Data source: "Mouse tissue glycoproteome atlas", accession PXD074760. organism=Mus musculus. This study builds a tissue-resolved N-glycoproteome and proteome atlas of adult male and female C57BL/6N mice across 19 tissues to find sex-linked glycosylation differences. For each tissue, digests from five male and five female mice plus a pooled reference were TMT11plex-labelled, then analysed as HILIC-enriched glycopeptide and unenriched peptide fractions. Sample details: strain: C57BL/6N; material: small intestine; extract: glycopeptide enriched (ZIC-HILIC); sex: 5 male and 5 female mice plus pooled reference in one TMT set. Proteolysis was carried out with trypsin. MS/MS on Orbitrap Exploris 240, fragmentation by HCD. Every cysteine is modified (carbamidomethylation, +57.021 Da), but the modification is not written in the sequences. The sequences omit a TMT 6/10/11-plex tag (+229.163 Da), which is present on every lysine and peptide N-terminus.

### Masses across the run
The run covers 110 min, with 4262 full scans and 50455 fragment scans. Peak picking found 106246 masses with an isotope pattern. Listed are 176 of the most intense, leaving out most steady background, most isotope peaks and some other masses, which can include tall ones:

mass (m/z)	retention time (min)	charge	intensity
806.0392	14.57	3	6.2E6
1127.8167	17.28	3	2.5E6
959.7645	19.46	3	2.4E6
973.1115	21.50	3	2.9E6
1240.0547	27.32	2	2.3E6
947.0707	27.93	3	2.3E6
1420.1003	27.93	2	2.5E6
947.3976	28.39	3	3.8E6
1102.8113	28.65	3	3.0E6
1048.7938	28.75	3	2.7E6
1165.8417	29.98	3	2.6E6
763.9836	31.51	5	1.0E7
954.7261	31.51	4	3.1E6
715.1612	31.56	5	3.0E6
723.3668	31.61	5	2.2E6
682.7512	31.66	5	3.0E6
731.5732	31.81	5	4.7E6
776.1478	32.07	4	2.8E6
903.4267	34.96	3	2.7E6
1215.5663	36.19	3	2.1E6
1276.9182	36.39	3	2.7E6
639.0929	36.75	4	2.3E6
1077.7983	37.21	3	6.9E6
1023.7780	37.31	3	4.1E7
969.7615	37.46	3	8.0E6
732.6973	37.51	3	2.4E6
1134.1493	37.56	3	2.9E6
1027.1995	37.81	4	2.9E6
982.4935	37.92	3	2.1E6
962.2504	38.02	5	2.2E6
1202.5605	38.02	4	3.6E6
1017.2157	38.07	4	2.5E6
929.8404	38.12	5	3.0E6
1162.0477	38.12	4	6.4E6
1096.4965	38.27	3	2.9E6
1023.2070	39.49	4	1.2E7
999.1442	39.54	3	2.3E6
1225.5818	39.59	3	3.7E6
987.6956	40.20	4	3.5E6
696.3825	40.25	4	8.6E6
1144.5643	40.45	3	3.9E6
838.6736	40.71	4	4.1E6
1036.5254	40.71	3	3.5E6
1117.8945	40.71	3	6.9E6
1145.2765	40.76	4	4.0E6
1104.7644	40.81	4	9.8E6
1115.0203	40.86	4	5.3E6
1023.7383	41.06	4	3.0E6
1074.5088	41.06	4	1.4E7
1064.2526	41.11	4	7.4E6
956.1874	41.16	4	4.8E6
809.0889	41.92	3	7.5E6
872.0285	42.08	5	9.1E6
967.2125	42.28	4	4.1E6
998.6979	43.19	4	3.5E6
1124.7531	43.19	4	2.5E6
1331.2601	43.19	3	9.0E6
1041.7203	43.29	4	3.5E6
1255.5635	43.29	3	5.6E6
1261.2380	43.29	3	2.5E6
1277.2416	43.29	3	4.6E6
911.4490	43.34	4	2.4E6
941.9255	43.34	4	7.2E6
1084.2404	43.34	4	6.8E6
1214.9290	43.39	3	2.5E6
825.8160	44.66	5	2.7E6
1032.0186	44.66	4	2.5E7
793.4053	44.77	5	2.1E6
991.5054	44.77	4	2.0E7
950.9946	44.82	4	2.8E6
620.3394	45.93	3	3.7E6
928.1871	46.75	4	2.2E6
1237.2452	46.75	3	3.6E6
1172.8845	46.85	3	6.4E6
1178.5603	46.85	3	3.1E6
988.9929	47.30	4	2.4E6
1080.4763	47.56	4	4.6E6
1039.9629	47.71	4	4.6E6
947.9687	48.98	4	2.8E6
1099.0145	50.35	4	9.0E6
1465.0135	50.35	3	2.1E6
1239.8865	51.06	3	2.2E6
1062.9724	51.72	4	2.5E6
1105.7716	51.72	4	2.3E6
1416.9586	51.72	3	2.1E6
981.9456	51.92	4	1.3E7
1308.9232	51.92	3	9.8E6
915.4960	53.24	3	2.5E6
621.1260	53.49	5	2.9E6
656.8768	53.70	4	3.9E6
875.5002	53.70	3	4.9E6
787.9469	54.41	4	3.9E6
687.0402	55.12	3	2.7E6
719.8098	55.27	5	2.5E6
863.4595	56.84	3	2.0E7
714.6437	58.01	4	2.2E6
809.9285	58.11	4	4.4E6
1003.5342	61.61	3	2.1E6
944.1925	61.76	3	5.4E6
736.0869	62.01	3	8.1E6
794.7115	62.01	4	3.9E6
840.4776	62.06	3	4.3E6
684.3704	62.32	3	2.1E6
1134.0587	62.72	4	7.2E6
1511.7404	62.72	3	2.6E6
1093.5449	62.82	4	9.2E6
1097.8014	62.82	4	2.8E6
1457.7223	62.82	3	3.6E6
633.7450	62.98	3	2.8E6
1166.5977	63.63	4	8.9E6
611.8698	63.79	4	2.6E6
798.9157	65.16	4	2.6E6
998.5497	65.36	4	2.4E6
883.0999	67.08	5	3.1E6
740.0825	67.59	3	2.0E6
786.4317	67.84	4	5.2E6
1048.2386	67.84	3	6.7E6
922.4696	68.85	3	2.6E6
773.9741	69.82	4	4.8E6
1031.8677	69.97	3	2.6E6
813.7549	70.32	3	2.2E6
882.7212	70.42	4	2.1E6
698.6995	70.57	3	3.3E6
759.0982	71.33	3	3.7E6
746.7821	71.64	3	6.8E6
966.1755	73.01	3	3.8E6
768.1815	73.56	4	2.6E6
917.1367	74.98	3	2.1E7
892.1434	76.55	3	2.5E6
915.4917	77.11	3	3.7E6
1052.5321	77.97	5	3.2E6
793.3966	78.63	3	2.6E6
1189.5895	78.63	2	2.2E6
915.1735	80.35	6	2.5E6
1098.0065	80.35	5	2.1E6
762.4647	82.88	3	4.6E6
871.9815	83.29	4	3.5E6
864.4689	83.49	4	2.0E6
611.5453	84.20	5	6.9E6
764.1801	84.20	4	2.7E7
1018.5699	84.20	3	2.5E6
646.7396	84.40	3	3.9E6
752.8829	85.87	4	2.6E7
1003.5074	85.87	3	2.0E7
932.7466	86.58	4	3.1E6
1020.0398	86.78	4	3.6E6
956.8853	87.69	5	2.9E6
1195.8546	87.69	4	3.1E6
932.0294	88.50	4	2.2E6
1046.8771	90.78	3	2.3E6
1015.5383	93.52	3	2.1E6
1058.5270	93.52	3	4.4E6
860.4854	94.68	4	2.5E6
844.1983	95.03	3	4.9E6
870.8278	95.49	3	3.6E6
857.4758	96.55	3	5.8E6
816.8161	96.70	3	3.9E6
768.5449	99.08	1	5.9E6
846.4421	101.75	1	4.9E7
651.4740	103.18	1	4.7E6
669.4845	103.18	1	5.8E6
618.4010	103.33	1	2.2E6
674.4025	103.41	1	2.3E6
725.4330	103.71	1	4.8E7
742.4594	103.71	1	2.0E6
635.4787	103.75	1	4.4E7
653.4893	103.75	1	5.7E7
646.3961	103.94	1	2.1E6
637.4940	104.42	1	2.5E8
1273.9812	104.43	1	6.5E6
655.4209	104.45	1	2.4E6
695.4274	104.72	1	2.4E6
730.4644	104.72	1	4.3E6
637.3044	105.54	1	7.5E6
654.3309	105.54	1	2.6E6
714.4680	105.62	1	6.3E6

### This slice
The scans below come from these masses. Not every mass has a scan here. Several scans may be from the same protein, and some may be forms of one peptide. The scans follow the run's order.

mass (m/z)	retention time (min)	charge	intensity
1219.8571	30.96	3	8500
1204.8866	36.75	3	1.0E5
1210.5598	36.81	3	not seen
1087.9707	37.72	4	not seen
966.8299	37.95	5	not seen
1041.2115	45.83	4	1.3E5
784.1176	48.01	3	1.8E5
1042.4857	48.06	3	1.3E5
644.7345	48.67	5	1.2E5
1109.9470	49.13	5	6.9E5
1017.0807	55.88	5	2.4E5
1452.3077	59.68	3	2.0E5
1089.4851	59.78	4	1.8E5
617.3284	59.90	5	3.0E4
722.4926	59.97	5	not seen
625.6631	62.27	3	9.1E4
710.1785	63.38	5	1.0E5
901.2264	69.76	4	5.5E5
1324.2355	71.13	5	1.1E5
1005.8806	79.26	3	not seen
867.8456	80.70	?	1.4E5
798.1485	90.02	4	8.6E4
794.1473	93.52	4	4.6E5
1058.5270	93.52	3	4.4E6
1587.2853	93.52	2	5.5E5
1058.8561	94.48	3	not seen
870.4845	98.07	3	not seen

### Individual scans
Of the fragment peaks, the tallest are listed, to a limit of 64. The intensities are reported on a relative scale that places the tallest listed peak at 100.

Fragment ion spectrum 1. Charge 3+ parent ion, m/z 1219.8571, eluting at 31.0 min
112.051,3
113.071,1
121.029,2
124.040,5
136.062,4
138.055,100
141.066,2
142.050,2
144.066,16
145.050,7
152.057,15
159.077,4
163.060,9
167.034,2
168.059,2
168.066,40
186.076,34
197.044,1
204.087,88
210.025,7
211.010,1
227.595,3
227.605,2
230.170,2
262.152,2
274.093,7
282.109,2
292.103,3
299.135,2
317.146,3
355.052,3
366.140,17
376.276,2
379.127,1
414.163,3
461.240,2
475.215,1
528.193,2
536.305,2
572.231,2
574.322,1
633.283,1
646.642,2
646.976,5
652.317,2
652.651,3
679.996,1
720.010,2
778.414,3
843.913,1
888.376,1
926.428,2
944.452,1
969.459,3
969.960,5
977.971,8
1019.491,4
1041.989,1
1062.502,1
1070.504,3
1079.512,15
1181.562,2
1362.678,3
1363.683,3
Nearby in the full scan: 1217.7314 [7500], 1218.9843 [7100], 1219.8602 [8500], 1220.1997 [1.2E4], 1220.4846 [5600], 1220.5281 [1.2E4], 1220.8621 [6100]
Assigned peaks: 376.276 (y1 +K) | 536.305 (y2 +C) | 926.428 (y5 +CTE) | 461.240 (b2 +AC) | 574.322 (b3 +I) | 778.414 (b5 +GF) | 138.055 (oxonium HexNAc fragment) | 144.066 (oxonium HexNAc fragment) | 168.066 (oxonium HexNAc-2H2O) | 186.076 (oxonium HexNAc-H2O) | 204.087 (oxonium HexNAc) | 366.140 (oxonium HexHexNAc) | 528.193 (oxonium Hex2HexNAc) | 652.317 (Y0 3+) | 720.010 (Y1 3+) | 977.971 (Y0 2+) | 1079.512 (Y1 2+) | 230.170 (whole tag) | 652.651 (Y0 3+ iso1)
Rank 1: ACIGFHNCTECK plus an N-glycan near 1703 Da; its composition is open
P(correct): 0.90
Could also be: n/a
Protein: Proprotein convertase subtilisin/kexin type 5 (Pcsk5, Q04592)

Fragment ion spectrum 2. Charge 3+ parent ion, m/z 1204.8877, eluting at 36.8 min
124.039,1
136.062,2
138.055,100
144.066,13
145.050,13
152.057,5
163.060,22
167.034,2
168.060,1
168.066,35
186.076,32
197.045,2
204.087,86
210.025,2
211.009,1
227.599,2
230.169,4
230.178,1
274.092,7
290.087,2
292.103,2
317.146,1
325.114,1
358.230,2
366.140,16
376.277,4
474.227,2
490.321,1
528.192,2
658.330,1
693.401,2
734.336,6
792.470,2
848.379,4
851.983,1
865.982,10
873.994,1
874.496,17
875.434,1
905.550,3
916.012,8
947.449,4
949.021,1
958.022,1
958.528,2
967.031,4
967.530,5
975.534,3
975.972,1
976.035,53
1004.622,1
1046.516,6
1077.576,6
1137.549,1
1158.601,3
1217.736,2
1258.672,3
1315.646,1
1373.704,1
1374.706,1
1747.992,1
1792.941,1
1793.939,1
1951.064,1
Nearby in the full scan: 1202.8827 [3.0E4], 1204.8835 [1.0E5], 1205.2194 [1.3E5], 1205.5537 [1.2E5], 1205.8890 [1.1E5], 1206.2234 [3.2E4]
Assigned peaks: 376.277 (y1 +K) | 490.321 (y2 +N) | 358.230 (b1 +Q) | 734.336 (b4 +TCD) | 848.379 (b5 +N) | 947.449 (b6 +V) | 1046.516 (b7 +V) | 1258.672 (b9 +IV) | 138.055 (oxonium HexNAc fragment) | 144.066 (oxonium HexNAc fragment) | 168.066 (oxonium HexNAc-2H2O) | 186.076 (oxonium HexNAc-H2O) | 204.087 (oxonium HexNAc) | 366.140 (oxonium HexHexNAc) | 528.192 (oxonium Hex2HexNAc) | 874.496 (Y0 2+) | 976.035 (Y1 2+) | 1077.576 (Y2 2+) | 1158.601 (Y3 2+) | 1747.992 (Y0) | 1951.064 (Y1) | 230.169 (whole tag)
Rank 1: QTCDNVVIVNK plus an N-glycan near 1865 Da; its composition is open
P(correct): 0.90
Could also be: n/a
Protein: Cubilin (Cubn, Q9JLB4)

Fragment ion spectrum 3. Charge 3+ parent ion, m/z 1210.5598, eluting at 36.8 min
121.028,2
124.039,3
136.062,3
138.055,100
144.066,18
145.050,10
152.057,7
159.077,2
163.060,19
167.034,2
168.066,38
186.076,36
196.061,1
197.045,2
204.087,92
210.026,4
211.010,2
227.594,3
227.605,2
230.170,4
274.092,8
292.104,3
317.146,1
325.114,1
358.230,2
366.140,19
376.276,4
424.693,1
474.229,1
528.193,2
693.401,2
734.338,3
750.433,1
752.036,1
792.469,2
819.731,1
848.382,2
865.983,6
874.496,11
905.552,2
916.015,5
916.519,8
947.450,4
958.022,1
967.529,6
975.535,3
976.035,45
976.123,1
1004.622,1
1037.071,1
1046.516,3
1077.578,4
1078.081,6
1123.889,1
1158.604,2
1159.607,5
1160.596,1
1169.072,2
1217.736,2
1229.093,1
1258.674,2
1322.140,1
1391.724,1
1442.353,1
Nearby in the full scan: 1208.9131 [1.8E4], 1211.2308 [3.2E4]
Assigned peaks: 376.276 (y1 +K) | 358.230 (b1 +Q) | 734.338 (b4 +TCD) | 848.382 (b5 +N) | 947.450 (b6 +V) | 1046.516 (b7 +V) | 1159.607 (b8 +I) | 1258.674 (b9 +V) | 138.055 (oxonium HexNAc fragment) | 144.066 (oxonium HexNAc fragment) | 168.066 (oxonium HexNAc-2H2O) | 186.076 (oxonium HexNAc-H2O) | 204.087 (oxonium HexNAc) | 274.092 (oxonium NeuAc-H2O) | 292.104 (oxonium NeuAc) | 366.140 (oxonium HexHexNAc) | 528.193 (oxonium Hex2HexNAc) | 874.496 (Y0 2+) | 976.035 (Y1 2+) | 1077.578 (Y2 2+) | 1158.604 (Y3 2+) | 230.170 (whole tag) | 1078.081 (Y2 2+ iso1)
Rank 1: QTCDNVVIVNK carrying about 1882 Da of N-glycan of unsettled composition
P(correct): 0.90
Could also be: n/a
Protein: Cubilin (Cubn, Q9JLB4)

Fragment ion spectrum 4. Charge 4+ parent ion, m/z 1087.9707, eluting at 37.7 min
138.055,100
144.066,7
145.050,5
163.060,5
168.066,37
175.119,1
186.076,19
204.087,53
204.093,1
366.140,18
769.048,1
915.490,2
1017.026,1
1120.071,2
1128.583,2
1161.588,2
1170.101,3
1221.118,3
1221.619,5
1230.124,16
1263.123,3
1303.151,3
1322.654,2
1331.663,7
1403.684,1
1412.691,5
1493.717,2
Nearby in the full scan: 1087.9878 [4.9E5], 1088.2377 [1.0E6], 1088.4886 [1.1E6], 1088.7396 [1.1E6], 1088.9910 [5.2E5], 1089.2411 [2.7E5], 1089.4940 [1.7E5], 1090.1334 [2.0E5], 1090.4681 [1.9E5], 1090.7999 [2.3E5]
Assigned peaks: none made
Rank 1: no confident match

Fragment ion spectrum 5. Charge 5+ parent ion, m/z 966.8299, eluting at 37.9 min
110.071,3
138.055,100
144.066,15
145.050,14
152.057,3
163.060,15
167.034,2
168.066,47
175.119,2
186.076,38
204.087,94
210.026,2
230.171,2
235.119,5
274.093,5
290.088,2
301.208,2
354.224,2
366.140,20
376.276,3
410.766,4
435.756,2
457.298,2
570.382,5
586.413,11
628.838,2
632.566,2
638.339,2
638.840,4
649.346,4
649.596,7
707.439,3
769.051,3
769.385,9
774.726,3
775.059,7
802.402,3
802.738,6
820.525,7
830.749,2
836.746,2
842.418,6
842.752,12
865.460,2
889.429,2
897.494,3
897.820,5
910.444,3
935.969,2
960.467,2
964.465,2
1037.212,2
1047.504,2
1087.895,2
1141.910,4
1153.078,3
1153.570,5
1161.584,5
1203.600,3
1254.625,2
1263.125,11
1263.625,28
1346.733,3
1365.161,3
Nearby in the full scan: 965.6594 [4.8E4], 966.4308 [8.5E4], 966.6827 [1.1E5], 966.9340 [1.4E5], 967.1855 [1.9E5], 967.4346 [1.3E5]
Assigned peaks: 175.119 (y1 +R) | 889.429 (y8) | 960.467 (y9 +A) | 1047.504 (y10 +S) | 457.298 (b2 +NL) | 570.382 (b3 +L) | 707.439 (b4 +H) | 354.224 (b4 2+) | 435.756 (b5 2+ +Y) | 638.339 (b8 2+ +YNQ) | 138.055 (oxonium HexNAc fragment) | 144.066 (oxonium HexNAc fragment) | 168.066 (oxonium HexNAc-2H2O) | 186.076 (oxonium HexNAc-H2O) | 204.087 (oxonium HexNAc) | 366.140 (oxonium HexHexNAc) | 774.726 (Y0 3+) | 842.418 (Y1 3+) | 1161.584 (Y0 2+) | 1263.125 (Y1 2+) | 110.071 (imm H) | 230.171 (whole tag) | 775.059 (Y0 3+ iso1) | 842.752 (Y1 3+ iso1) | 1263.625 (Y1 2+ iso1)
Rank 1: NLLHYYNQSAGGSHTFQR carrying about 2508 Da of N-glycan of unsettled composition
P(correct): 0.90
Could also be: n/a
Protein: Histocompatibility 2, T region locus 5 (H2-T5, G3UXE9)

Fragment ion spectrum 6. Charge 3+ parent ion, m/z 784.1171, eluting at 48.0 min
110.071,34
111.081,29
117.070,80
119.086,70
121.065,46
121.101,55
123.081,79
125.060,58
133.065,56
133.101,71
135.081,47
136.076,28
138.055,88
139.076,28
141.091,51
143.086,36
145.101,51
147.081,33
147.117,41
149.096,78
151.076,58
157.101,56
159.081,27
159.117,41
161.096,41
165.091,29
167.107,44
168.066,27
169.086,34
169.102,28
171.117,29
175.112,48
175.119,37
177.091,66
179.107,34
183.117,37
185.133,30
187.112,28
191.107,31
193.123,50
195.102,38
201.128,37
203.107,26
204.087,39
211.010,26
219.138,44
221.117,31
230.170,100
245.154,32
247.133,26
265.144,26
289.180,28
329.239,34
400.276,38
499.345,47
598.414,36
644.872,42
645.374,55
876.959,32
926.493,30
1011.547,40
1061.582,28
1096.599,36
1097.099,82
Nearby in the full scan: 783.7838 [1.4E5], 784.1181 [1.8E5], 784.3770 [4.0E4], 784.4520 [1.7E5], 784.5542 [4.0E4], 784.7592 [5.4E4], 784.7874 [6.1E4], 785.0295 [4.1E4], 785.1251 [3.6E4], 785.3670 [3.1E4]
Assigned peaks: 175.119 (y1 +R) | 644.872 (y10 2+) | 329.239 (b1 +V) | 400.276 (b2 +A) | 499.345 (b3 +V) | 598.414 (b4 +V) | 1061.582 (b9) | 136.076 (imm Y) | 230.170 (whole tag) | 645.374 (y10 2+ iso1)
Rank 1: VAVVAGYGDVGKGCAQALR selected as M+1
P(correct): 0.40
Could also be: n/a
Protein: Adenosylhomocysteinase (Ahcy, P50247), if the peptide is right

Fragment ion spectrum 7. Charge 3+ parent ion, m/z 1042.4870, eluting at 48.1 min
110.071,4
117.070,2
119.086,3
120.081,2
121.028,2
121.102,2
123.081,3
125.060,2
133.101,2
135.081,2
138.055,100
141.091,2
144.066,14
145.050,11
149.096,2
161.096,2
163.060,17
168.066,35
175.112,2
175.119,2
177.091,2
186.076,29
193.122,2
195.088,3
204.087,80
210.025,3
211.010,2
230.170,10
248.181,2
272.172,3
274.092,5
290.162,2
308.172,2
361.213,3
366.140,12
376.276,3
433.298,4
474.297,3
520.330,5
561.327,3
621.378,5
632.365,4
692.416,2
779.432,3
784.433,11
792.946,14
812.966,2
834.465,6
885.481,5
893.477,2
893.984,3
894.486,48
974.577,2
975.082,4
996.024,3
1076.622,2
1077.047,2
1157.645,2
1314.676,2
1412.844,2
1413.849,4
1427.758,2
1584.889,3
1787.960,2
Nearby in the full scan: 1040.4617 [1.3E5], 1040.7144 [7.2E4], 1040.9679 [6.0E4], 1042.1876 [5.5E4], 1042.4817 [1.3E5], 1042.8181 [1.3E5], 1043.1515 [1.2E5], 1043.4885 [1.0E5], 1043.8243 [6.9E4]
Assigned peaks: 376.276 (y1 +K) | 433.298 (y2 +G) | 520.330 (y3 +S) | 621.378 (y4 +T) | 692.416 (y5 +A) | 361.213 (b1 +M) | 474.297 (b2 +L) | 561.327 (b3 +S) | 632.365 (b4 +A) | 779.432 (b5 +F) | 893.477 (b6 +N) | 138.055 (oxonium HexNAc fragment) | 144.066 (oxonium HexNAc fragment) | 168.066 (oxonium HexNAc-2H2O) | 186.076 (oxonium HexNAc-H2O) | 204.087 (oxonium HexNAc) | 366.140 (oxonium HexHexNAc) | 792.946 (Y0 2+) | 894.486 (Y1 2+) | 996.024 (Y2 2+) | 1077.047 (Y3 2+) | 1584.889 (Y0) | 1787.960 (Y1) | 120.081 (imm F) | 230.170 (whole tag)
Rank 1: MLSAFNATSGK carrying about 1541 Da of N-glycan of unsettled composition
P(correct): 0.90
Could also be: n/a
Protein: Protein FAM234B (Fam234b, Q8BYI8)

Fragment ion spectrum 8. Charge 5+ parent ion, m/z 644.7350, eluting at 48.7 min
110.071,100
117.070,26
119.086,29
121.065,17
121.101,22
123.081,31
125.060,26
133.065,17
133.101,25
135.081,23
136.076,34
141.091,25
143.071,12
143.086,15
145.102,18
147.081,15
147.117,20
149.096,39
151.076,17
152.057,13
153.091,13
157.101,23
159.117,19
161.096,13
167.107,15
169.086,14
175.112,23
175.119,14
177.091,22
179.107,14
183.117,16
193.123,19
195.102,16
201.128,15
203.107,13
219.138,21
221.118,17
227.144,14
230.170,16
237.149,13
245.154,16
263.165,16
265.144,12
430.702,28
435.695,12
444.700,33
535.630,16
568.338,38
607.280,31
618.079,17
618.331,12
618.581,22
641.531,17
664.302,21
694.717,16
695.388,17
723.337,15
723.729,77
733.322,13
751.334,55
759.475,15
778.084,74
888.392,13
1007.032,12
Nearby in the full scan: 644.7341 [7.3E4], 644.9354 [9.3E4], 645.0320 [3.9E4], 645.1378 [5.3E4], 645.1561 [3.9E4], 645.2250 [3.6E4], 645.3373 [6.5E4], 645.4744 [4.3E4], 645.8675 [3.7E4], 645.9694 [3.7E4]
Assigned peaks: 175.119 (y1 +R) | 759.475 (y7) | 568.338 (y13 3+) | 694.717 (y16 3+ +YSE) | 723.729 (y17 3+ +S) | 778.084 (y18 3+ +Y) | 607.280 (b3 +MMN[Deamidated]) | 664.302 (b4 +G) | 751.334 (b5 +S) | 888.392 (b6 +H) | 444.700 (b6 2+) | 733.322 (b5-H2O) | 435.695 (b6-H2O 2+) | 723.337 (a5) | 110.071 (imm H) | 136.076 (imm Y) | 230.170 (whole tag)
Rank 1: MMN[Deamidated]GSHYSYSESRVEKDGLILTSR
P(correct): 0.85
Could also be: n/a
Protein: Parkinson disease protein 7 homolog (Park7, Q99LX0)

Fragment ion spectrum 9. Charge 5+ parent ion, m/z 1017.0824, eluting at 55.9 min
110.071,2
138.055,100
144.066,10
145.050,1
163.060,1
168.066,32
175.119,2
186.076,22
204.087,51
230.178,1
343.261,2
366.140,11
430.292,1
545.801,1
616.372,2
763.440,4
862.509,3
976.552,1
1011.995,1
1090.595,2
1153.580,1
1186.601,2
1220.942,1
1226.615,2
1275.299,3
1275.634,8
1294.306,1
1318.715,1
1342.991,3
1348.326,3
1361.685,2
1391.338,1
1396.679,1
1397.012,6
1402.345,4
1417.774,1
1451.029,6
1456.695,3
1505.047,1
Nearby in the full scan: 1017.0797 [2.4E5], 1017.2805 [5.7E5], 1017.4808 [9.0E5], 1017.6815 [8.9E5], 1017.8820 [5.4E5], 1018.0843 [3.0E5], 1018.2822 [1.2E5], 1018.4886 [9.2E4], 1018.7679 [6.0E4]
Assigned peaks: 175.119 (y1 +R) | 1153.580 (y9) | 343.261 (b1 +I) | 430.292 (b2 +S) | 616.372 (b3 +W) | 763.440 (b4 +F) | 862.509 (b5 +V) | 976.552 (b6 +N) | 1090.595 (b7 +N) | 1318.715 (b9 +VE) | 1417.774 (b10 +V) | 1361.685 (b21 2+) | 138.055 (oxonium HexNAc fragment) | 144.066 (oxonium HexNAc fragment) | 168.066 (oxonium HexNAc-2H2O) | 186.076 (oxonium HexNAc-H2O) | 204.087 (oxonium HexNAc) | 366.140 (oxonium HexHexNAc) | 1226.615 (Y1 3+) | 1275.299 (Y1+Fuc 3+) | 1294.306 (Y2 3+) | 1342.991 (Y2+Fuc 3+) | 1348.326 (Y3 3+) | 1402.345 (Y4 3+) | 110.071 (imm H) | 1275.634 (Y1+Fuc 3+ iso1)
Rank 1: ISWFVNNVEVHTAQTQTHREDYNSTIR, glycosylated (about 1607 Da of glycan, composition uncertain)
P(correct): 0.90
Could also be: n/a
Protein: Immunoglobulin heavy constant gamma 2A (Ighg2a, P01865) (or a close relative)

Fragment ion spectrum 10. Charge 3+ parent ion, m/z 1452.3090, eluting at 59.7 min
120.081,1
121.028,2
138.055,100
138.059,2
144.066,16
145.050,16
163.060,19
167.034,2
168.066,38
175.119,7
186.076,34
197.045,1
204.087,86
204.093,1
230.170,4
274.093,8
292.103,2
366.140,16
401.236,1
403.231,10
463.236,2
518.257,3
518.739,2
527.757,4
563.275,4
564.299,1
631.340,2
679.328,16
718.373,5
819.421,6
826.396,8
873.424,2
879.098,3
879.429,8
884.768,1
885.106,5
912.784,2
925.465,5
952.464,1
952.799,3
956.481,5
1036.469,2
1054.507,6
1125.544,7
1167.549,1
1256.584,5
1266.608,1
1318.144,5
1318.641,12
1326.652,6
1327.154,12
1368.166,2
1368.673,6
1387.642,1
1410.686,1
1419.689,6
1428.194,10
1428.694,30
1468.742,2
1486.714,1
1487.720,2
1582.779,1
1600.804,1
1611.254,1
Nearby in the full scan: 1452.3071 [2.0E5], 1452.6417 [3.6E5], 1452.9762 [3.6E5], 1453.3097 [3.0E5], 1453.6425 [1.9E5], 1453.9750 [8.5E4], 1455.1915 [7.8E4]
Assigned peaks: 175.119 (y1 +R) | 403.231 (y3 +VE) | 518.257 (y4 +D) | 631.340 (y5 +L) | 718.373 (y6 +S) | 819.421 (y7 +T) | 956.481 (y8 +H) | 401.236 (b2 +GN) | 564.299 (b3 +Y) | 679.328 (b4 +D) | 826.396 (b5 +F) | 925.465 (b6 +V) | 1054.507 (b7 +E) | 1125.544 (b8 +A) | 1256.584 (b9 +M) | 1468.742 (b11 +IV) | 1582.779 (b12 +N) | 1167.549 (y10-NH3) | 1266.608 (y11-NH3) | 138.055 (oxonium HexNAc fragment) | 144.066 (oxonium HexNAc fragment) | 168.066 (oxonium HexNAc-2H2O) | 186.076 (oxonium HexNAc-H2O) | 204.087 (oxonium HexNAc) | 366.140 (oxonium HexHexNAc) | 884.768 (Y0 3+) | 952.464 (Y1 3+) | 1326.652 (Y0 2+) | 1428.194 (Y1 2+) | 120.081 (imm F) | 230.170 (whole tag) | 952.799 (Y1 3+ iso1) | 1327.154 (Y0 2+ iso1) | 1428.694 (Y1 2+ iso1)
Rank 1: GNYDFVEAMIVNNHTSLDVER, glycosylated (about 1703 Da of glycan, composition uncertain)
P(correct): 0.90
Could also be: n/a
Protein: Neutral cholesterol ester hydrolase 1 (Nceh1, Q8BLF1)

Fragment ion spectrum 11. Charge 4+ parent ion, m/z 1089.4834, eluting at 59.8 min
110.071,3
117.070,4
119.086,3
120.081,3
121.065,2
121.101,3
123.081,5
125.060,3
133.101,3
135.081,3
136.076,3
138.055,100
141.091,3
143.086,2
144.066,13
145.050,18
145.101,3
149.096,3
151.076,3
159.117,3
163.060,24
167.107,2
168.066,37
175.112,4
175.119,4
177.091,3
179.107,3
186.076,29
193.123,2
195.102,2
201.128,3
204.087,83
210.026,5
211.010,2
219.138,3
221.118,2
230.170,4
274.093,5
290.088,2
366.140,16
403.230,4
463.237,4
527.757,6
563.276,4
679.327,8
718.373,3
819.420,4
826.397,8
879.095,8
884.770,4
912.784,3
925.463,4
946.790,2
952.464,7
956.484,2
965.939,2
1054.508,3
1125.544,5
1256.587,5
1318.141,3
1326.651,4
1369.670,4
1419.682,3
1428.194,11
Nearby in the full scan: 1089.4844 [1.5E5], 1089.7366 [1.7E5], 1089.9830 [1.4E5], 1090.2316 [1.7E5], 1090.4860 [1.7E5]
Assigned peaks: 175.119 (y1 +R) | 403.230 (y3 +VE) | 718.373 (y6 +SLD) | 819.420 (y7 +T) | 956.484 (y8 +H) | 679.327 (b4) | 826.397 (b5 +F) | 925.463 (b6 +V) | 1054.508 (b7 +E) | 1125.544 (b8 +A) | 1256.587 (b9 +M) | 1369.670 (b10 +I) | 138.055 (oxonium HexNAc fragment) | 144.066 (oxonium HexNAc fragment) | 168.066 (oxonium HexNAc-2H2O) | 186.076 (oxonium HexNAc-H2O) | 204.087 (oxonium HexNAc) | 366.140 (oxonium HexHexNAc) | 884.770 (Y0 3+) | 952.464 (Y1 3+) | 1326.651 (Y0 2+) | 1428.194 (Y1 2+) | 110.071 (imm H) | 120.081 (imm F) | 136.076 (imm Y) | 230.170 (whole tag)
Rank 1: GNYDFVEAMIVNNHTSLDVER carrying about 1703 Da of N-glycan of unsettled composition
P(correct): 0.90
Could also be: n/a
Protein: Neutral cholesterol ester hydrolase 1 (Nceh1, Q8BLF1)

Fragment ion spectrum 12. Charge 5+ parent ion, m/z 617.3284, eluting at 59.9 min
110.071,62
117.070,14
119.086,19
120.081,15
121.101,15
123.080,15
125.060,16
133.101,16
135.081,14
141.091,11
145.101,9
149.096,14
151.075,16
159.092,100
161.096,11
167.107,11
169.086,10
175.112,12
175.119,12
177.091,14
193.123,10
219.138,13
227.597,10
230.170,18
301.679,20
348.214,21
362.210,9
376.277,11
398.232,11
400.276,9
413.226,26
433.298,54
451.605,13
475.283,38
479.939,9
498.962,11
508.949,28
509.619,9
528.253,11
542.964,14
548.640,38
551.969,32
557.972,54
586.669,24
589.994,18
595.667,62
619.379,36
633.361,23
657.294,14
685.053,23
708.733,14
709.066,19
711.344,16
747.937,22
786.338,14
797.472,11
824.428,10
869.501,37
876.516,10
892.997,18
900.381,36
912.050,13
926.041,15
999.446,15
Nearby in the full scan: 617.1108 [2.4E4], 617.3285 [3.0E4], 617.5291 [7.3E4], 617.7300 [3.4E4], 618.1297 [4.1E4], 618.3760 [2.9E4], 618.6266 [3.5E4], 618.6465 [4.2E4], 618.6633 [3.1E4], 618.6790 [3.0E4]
Assigned peaks: 175.119 (y1 +R) | 413.226 (y3 +HT) | 528.253 (y4 +D) | 657.294 (y5 +E) | 786.338 (y6 +E) | 900.381 (y7 +N) | 999.446 (y8 +V) | 400.276 (b2 +GI) | 362.210 (b4 2+ +WH) | 479.939 (b8 3+) | 508.949 (b9 3+ +S) | 557.972 (b10 3+ +F) | 892.997 (b11 2+ +L) | 595.667 (b11 3+) | 633.361 (b12 3+ +I) | 110.071 (imm H) | 120.081 (imm F) | 159.092 (imm W) | 230.170 (whole tag)
Rank 1: GIWHNNEKSFLIWVNEEDHTR
P(correct): 0.99
Could also be: n/a
Protein: Creatine kinase U-type, mitochondrial (Ckmt1, P30275)

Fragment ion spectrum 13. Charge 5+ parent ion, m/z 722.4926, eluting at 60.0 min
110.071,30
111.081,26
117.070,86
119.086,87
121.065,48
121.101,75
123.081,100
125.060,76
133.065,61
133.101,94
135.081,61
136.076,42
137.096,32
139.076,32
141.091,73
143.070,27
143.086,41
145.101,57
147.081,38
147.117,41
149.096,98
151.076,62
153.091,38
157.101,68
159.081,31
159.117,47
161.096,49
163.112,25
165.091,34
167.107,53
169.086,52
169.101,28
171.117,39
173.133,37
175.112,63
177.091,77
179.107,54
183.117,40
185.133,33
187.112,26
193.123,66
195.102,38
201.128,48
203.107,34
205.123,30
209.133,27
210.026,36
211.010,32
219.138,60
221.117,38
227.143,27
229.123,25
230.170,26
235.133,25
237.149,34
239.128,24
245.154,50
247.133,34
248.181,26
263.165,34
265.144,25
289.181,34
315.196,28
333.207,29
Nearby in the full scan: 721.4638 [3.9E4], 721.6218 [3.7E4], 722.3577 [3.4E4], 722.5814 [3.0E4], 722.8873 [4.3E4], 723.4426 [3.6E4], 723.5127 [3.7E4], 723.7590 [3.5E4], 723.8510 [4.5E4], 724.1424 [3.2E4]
Assigned peaks: none made
Rank 1: unknown

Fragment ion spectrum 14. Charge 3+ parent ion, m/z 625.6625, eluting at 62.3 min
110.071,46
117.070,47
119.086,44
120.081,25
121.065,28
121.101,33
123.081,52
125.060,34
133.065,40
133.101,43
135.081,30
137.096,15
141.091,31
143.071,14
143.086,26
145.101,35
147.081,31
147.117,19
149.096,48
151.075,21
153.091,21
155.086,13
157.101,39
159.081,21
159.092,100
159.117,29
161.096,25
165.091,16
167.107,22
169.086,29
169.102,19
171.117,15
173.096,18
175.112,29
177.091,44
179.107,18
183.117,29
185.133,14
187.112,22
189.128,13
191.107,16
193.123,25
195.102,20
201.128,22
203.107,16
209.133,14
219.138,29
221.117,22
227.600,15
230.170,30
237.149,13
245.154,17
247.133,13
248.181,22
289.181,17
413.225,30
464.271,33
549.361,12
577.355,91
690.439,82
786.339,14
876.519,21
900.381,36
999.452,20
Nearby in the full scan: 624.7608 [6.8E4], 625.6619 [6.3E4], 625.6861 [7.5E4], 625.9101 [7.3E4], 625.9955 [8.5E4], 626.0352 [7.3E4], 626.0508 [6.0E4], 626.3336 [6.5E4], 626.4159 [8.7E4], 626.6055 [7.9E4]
Compared with scan 12, this peptide measures about 1207.64 Da lighter. Recurring here: that scan's y3, y6, y7 and y8.
Assigned peaks: 413.225 (y3 +HTR) | 786.339 (y6 +EED) | 900.381 (y7 +N) | 999.452 (y8 +V) | 464.271 (b2 +SF) | 577.355 (b3 +L) | 690.439 (b4 +I) | 876.519 (b5 +W) | 549.361 (a3) | 110.071 (imm H) | 120.081 (imm F) | 159.092 (imm W) | 230.170 (whole tag)
Rank 1: SFLIWVNEEDHTR
P(correct): 0.99
Could also be: n/a
Protein: Creatine kinase U-type, mitochondrial (Ckmt1, P30275)

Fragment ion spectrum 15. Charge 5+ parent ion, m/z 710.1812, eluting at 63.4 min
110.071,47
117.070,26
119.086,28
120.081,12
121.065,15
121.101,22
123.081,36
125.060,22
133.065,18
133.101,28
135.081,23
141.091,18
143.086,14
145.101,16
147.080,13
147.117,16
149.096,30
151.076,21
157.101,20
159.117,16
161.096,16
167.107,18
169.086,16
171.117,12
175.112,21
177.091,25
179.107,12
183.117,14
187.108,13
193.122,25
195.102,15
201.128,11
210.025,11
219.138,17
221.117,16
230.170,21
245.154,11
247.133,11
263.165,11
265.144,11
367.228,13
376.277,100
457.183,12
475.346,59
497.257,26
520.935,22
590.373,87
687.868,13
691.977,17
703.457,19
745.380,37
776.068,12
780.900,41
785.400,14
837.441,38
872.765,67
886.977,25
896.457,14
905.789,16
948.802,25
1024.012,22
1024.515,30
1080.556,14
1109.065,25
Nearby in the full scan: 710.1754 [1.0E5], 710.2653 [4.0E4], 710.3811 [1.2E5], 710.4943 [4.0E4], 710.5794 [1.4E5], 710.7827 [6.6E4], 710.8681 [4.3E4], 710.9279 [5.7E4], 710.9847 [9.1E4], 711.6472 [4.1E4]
Assigned peaks: 376.277 (y1 +K) | 475.346 (y2 +V) | 590.373 (y3 +D) | 703.457 (y4 +I) | 367.228 (b1 +H) | 687.868 (b7 2+) | 745.380 (b8 2+ +D) | 497.257 (b8 3+) | 780.900 (b9 2+ +A) | 520.935 (b9 3+) | 837.441 (b10 2+ +I) | 886.977 (b11 2+ +V) | 1024.012 (b13 2+ +CN) | 1080.556 (b14 2+ +I) | 1109.065 (b15 2+ +G) | 785.400 (b16 3+ +H) | 872.765 (b18 3+ +FD) | 905.789 (b19 3+ +V) | 948.802 (b20 3+ +E) | 457.183 (internal GHFD) | 110.071 (imm H) | 120.081 (imm F) | 230.170 (whole tag) | 1024.515 (b13 2+ iso1)
Rank 1: HFEQMKDDAIVCNIGHFDVEIDVK
P(correct): 0.99
Could also be: n/a
Protein: Adenosylhomocysteinase (Ahcy, P50247)

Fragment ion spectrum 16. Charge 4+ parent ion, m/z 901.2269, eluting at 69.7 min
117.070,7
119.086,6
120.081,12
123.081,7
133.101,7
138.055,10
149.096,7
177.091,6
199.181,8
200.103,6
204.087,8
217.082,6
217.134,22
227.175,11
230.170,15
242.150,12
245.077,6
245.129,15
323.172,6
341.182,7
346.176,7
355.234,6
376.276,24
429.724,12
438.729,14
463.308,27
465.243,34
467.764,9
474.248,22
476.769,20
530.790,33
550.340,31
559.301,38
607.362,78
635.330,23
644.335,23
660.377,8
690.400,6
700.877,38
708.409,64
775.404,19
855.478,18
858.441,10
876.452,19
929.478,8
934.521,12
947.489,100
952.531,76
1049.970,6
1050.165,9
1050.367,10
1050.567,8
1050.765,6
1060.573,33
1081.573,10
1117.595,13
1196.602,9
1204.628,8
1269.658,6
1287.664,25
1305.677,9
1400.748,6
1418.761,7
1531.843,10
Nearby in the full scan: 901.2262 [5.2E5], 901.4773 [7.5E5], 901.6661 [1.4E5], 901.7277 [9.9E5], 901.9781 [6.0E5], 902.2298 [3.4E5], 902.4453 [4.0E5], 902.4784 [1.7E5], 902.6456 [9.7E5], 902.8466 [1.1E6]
Assigned peaks: 607.362 (y4) | 947.489 (y7 +ENP) | 474.248 (y7 2+) | 1060.573 (y8 +I) | 530.790 (y8 2+) | 1117.595 (y9 +G) | 559.301 (y9 2+) | 1050.567 (y17 2+) | 929.478 (y7-H2O) | 465.243 (y7-H2O 2+)
Rank 1: TSPISLDDSDIEVRLNSWNLGIENPRYLR
P(correct): 0.25
Could also be: YNYQSDSSGSYVFECTVATVLALRREK, probability 0.10
Protein: Centrosomal protein of 112 kDa (Cep112, Q5PR68), if the peptide is right

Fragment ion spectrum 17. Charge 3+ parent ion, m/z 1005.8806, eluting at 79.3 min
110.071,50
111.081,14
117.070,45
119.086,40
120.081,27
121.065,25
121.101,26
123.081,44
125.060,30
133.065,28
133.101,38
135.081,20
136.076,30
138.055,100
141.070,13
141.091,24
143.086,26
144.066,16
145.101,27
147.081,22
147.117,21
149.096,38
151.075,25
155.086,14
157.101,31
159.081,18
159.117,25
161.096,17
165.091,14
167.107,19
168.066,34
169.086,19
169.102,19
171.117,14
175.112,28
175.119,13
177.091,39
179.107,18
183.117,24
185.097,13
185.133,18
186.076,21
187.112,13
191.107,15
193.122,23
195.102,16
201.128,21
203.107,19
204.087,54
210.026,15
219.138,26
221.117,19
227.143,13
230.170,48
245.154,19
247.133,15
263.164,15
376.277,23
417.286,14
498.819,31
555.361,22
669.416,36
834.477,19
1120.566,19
Assigned peaks: 175.119 (y1 +R) | 1120.566 (y9) | 417.286 (b3 2+ +KFV) | 498.819 (b4 2+ +Y) | 555.361 (b5 2+ +L) | 669.416 (b7 2+ +LD) | 834.477 (b10 2+ +QSD) | 120.081 (imm F) | 136.076 (imm Y) | 230.170 (whole tag)
Rank 1: KFVYLLDQSDLDFQEELEVAR
P(correct): 0.90
Could also be: n/a
Protein: Ras GTPase-activating-like protein IQGAP2 (Iqgap2, Q3UQ44)

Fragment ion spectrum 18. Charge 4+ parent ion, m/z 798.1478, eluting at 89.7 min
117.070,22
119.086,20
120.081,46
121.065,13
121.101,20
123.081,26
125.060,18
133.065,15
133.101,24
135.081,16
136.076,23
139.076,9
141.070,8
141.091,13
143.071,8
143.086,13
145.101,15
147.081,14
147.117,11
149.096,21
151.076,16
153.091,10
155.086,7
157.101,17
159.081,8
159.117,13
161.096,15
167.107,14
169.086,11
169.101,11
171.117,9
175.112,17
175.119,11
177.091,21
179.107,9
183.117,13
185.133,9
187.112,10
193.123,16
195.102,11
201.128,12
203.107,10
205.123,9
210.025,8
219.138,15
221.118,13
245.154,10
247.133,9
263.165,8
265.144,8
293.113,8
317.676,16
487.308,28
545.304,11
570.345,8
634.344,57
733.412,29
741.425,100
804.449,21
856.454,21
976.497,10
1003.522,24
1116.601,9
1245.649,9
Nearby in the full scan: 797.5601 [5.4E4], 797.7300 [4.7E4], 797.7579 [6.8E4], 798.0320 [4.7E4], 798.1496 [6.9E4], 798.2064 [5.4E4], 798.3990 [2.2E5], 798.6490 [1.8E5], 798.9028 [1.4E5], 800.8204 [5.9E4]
Assigned peaks: 175.119 (y1 +R) | 545.304 (y4 +IQE) | 741.425 (y6 +PV) | 856.454 (y7 +D) | 1003.522 (y8 +F) | 1116.601 (y9 +L) | 1245.649 (y10 +E) | 487.308 (b3 +TVG) | 634.344 (b4 +M[Oxidation]) | 733.412 (b5 +V) | 804.449 (b6 +A) | 976.497 (b8 +GD) | 570.345 (b4-CH4SO) | 120.081 (imm F) | 136.076 (imm Y)
Rank 1: TVGM[Oxidation]VAGDEETYEVFAELFDPVIQER
P(correct): 0.90
Could also be: n/a
Protein: Creatine kinase U-type, mitochondrial (Ckmt1, P30275)

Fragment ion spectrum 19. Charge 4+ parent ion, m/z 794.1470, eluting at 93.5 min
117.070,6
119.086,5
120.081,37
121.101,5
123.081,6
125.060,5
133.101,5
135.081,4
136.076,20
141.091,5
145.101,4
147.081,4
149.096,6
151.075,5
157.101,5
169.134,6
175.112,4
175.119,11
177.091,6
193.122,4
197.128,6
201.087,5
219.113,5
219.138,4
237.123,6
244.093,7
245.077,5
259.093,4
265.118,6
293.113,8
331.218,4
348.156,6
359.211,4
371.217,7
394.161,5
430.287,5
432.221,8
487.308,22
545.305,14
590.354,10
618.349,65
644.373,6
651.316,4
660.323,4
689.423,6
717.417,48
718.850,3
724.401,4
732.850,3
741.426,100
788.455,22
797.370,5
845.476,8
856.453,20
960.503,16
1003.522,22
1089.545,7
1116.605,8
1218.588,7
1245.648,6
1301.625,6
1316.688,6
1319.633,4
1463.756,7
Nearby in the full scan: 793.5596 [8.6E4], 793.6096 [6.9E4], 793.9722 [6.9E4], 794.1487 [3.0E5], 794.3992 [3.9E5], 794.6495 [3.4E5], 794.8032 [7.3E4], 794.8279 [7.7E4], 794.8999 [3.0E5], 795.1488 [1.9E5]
Compared with scan 18, this peptide measures about 16.00 Da lighter. The peaks in common include that scan's b3, y1, y4, y6, y7, y8, y9 and y10. Moved by the same mass: that scan's b4 to 618.349, b5 to 717.417, b6 to 788.455, b8 to 960.503.
Assigned peaks: 175.119 (y1 +R) | 432.221 (y3 +QE) | 545.305 (y4 +I) | 644.373 (y5 +V) | 741.426 (y6 +P) | 371.217 (y6 2+) | 856.453 (y7 +D) | 1003.522 (y8 +F) | 1116.605 (y9 +L) | 1245.648 (y10 +E) | 1316.688 (y11 +A) | 1463.756 (y12 +F) | 331.218 (b1 +T) | 430.287 (b2 +V) | 487.308 (b3 +G) | 618.349 (b4 +M) | 717.417 (b5 +V) | 788.455 (b6 +A) | 845.476 (b7 +G) | 960.503 (b8 +D) | 1089.545 (b9 +E) | 1218.588 (b10 +E) | 1319.633 (b11 +T) | 724.401 (y6-NH3) | 1301.625 (b11-H2O) | 590.354 (a4) | 689.423 (a5) | 169.134 (internal PV-CO) | 197.128 (internal PV) | 201.087 (internal AE) | 219.113 (internal FA) | 237.123 (internal TY-CO) | 244.093 (internal AGD) | 245.077 (internal DE) | 259.093 (internal EE) | 265.118 (internal TY) | 293.113 (internal YE) | 348.156 (internal FAE) | 394.161 (internal ETY) | 120.081 (imm F) | 136.076 (imm Y)
Rank 1: TVGMVAGDEETYEVFAELFDPVIQER
P(correct): 0.99
Could also be: n/a
Protein: Creatine kinase U-type, mitochondrial (Ckmt1, P30275)

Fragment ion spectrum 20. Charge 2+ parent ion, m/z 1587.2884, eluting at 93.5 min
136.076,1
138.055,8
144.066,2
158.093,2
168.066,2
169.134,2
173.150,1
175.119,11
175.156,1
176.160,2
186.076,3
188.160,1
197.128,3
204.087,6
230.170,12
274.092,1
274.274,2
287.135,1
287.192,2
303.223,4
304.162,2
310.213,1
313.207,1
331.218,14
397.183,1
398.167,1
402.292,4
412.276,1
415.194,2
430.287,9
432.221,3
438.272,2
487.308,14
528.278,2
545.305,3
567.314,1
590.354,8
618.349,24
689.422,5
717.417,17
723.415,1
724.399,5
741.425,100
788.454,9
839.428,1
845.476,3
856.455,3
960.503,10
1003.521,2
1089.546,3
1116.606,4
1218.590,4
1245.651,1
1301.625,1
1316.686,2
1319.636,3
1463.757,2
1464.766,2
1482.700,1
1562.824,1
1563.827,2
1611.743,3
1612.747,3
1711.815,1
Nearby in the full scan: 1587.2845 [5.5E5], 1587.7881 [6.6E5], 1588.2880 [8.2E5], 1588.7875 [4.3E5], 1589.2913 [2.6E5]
The same neutral mass as scan 19, at another charge and at about the same time. Recurring here: scan 19's y4, y6, y7, y8, y9, y10, y11 and y12.
Assigned peaks: 175.119 (y1 +R) | 304.162 (y2 +E) | 432.221 (y3 +Q) | 545.305 (y4 +I) | 741.425 (y6 +PV) | 856.455 (y7 +D) | 1003.521 (y8 +F) | 1116.606 (y9 +L) | 1245.651 (y10 +E) | 1316.686 (y11 +A) | 1463.757 (y12 +F) | 1562.824 (y13 +V) | 331.218 (b1 +T) | 430.287 (b2 +V) | 487.308 (b3 +G) | 618.349 (b4 +M) | 717.417 (b5 +V) | 788.454 (b6 +A) | 845.476 (b7 +G) | 960.503 (b8 +D) | 1089.546 (b9 +E) | 1218.590 (b10 +E) | 1319.636 (b11 +T) | 1482.700 (b12 +Y) | 1611.743 (b13 +E) | 158.093 (y1-NH3) | 287.135 (y2-NH3) | 415.194 (y3-NH3) | 528.278 (y4-NH3) | 723.415 (y6-H2O) | 724.399 (y6-NH3) | 839.428 (y7-NH3) | 412.276 (b2-H2O) | 1301.625 (b11-H2O) | 303.223 (a1) | 402.292 (a2) | 590.354 (a4) | 689.422 (a5) | 169.134 (internal PV-CO) | 197.128 (internal PV) | 310.213 (internal PVI) | 438.272 (internal PVIQ) | 567.314 (internal PVIQE) | 136.076 (imm Y) | 230.170 (whole tag) | 1464.766 (y12 iso1) | 1563.827 (y13 iso1) | 1612.747 (b13 iso1)
Rank 1: TVGMVAGDEETYEVFAELFDPVIQER
P(correct): 0.99
Could also be: n/a
Protein: Creatine kinase U-type, mitochondrial (Ckmt1, P30275)

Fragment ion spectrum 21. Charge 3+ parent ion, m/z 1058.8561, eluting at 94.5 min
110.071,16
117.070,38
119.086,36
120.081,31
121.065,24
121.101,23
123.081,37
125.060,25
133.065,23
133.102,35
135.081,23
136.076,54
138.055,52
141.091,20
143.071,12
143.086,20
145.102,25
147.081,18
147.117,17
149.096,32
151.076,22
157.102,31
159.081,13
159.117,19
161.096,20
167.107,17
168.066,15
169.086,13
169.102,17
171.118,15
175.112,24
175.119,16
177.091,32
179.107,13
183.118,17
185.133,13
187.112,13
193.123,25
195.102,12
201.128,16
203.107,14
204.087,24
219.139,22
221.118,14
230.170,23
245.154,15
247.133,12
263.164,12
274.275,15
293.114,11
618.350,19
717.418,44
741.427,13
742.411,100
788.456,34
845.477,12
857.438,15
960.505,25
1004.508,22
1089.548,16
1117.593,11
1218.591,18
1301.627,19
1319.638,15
Against scan 20, this peptide measures about 0.98 Da heavier. The peaks in common include that scan's b5, b6, b7, b8, b9, b10, b11 and y1. Moved by the same mass: that scan's y6 to 742.411, y7 to 857.438, y8 to 1004.508, y9 to 1117.593.
Assigned peaks: 175.119 (y1 +R) | 742.411 (y6) | 857.438 (y7 +D) | 1004.508 (y8 +F) | 1117.593 (y9 +L) | 618.350 (b4) | 717.418 (b5 +V) | 788.456 (b6 +A) | 845.477 (b7 +G) | 960.505 (b8 +D) | 1089.548 (b9 +E) | 1218.591 (b10 +E) | 1319.638 (b11 +T) | 1301.627 (b11-H2O) | 120.081 (imm F) | 136.076 (imm Y) | 230.170 (whole tag)
Rank 1: TVGMVAGDEETYEVFAELFDPVIQ[Deamidated]ER
P(correct): 0.95
Could also be: n/a
Protein: Creatine kinase U-type, mitochondrial (Ckmt1, P30275)

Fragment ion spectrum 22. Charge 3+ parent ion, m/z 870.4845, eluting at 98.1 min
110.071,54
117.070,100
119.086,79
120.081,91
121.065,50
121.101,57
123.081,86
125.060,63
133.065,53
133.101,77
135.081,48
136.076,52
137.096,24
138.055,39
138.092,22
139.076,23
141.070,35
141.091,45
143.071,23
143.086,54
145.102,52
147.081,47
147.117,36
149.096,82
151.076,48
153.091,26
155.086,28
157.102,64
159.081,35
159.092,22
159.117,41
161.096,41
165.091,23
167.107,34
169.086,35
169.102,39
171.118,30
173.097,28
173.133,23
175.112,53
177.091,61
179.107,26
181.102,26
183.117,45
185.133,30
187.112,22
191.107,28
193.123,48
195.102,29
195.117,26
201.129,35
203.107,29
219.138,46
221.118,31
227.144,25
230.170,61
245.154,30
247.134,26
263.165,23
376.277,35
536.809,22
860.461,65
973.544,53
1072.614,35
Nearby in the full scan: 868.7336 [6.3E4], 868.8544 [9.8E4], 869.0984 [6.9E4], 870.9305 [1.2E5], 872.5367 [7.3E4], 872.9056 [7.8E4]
Assigned peaks: 376.277 (y1 +K) | 860.461 (b6) | 973.544 (b7 +L) | 1072.614 (b8 +V) | 120.081 (imm F) | 230.170 (whole tag)
Rank 1: ELSSVDLVIEAVFEDMNLK
P(correct): 0.60
Could also be: n/a
Protein: Peroxisomal bifunctional enzyme (Ehhadh, Q9DBM2), if the peptide is right

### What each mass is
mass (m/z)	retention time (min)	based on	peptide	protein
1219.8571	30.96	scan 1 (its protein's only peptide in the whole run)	ACIGFHNCTECK carrying about 1703 Da of N-glycan of unsettled composition	Pcsk5 (rests on one peptide)
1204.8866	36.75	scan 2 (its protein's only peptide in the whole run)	QTCDNVVIVNK, glycosylated (about 1865 Da of glycan, composition uncertain)	Cubn (rests on one peptide)
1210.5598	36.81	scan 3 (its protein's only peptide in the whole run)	QTCDNVVIVNK carrying about 1882 Da of N-glycan of unsettled composition	Cubn (rests on one peptide)
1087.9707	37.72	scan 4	unknown	-
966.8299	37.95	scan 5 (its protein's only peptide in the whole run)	NLLHYYNQSAGGSHTFQR carrying about 2508 Da of N-glycan of unsettled composition	H2-T5 (rests on one peptide)
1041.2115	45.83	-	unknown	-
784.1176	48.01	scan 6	VAVVAGYGDVGKGCAQALR selected as M+1 (only a guess)	Ahcy, if the peptide is right
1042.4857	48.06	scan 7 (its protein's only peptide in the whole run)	MLSAFNATSGK plus an N-glycan near 1541 Da; its composition is open	Fam234b (rests on one peptide)
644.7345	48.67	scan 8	MMN[Deamidated]GSHYSYSESRVEKDGLILTSR	Park7
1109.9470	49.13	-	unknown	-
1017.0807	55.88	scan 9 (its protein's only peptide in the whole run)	ISWFVNNVEVHTAQTQTHREDYNSTIR plus an N-glycan near 1607 Da; its composition is open	Ighg2a (or a close relative) (rests on one peptide)
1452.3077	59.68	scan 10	GNYDFVEAMIVNNHTSLDVER, glycosylated (about 1703 Da of glycan, composition uncertain)	Nceh1
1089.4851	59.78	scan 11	GNYDFVEAMIVNNHTSLDVER carrying about 1703 Da of N-glycan of unsettled composition	Nceh1
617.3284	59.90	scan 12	GIWHNNEKSFLIWVNEEDHTR	Ckmt1
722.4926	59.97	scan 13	unknown	-
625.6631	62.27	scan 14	SFLIWVNEEDHTR	Ckmt1
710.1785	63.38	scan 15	HFEQMKDDAIVCNIGHFDVEIDVK	Ahcy
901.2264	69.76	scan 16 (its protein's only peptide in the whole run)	TSPISLDDSDIEVRLNSWNLGIENPRYLR (only a guess)	Cep112, if the peptide is right (rests on one peptide)
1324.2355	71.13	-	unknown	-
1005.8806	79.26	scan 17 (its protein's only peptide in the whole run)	KFVYLLDQSDLDFQEELEVAR	Iqgap2 (rests on one peptide)
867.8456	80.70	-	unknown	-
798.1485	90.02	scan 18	TVGM[Oxidation]VAGDEETYEVFAELFDPVIQER	Ckmt1
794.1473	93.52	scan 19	TVGMVAGDEETYEVFAELFDPVIQER	Ckmt1
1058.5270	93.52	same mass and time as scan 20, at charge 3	TVGMVAGDEETYEVFAELFDPVIQER	Ckmt1
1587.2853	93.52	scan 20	TVGMVAGDEETYEVFAELFDPVIQER	Ckmt1
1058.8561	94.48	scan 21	TVGMVAGDEETYEVFAELFDPVIQ[Deamidated]ER	Ckmt1
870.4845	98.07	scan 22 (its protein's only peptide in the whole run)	ELSSVDLVIEAVFEDMNLK (uncertain)	Ehhadh, if the peptide is right (rests on one peptide)

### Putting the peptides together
- Scans 12, 14, 18, 19, 20 and 21: 3 peptides of Creatine kinase U-type, mitochondrial (Ckmt1, P30275). These scans cover residues 105-130 and 250-270 of its 418 residues.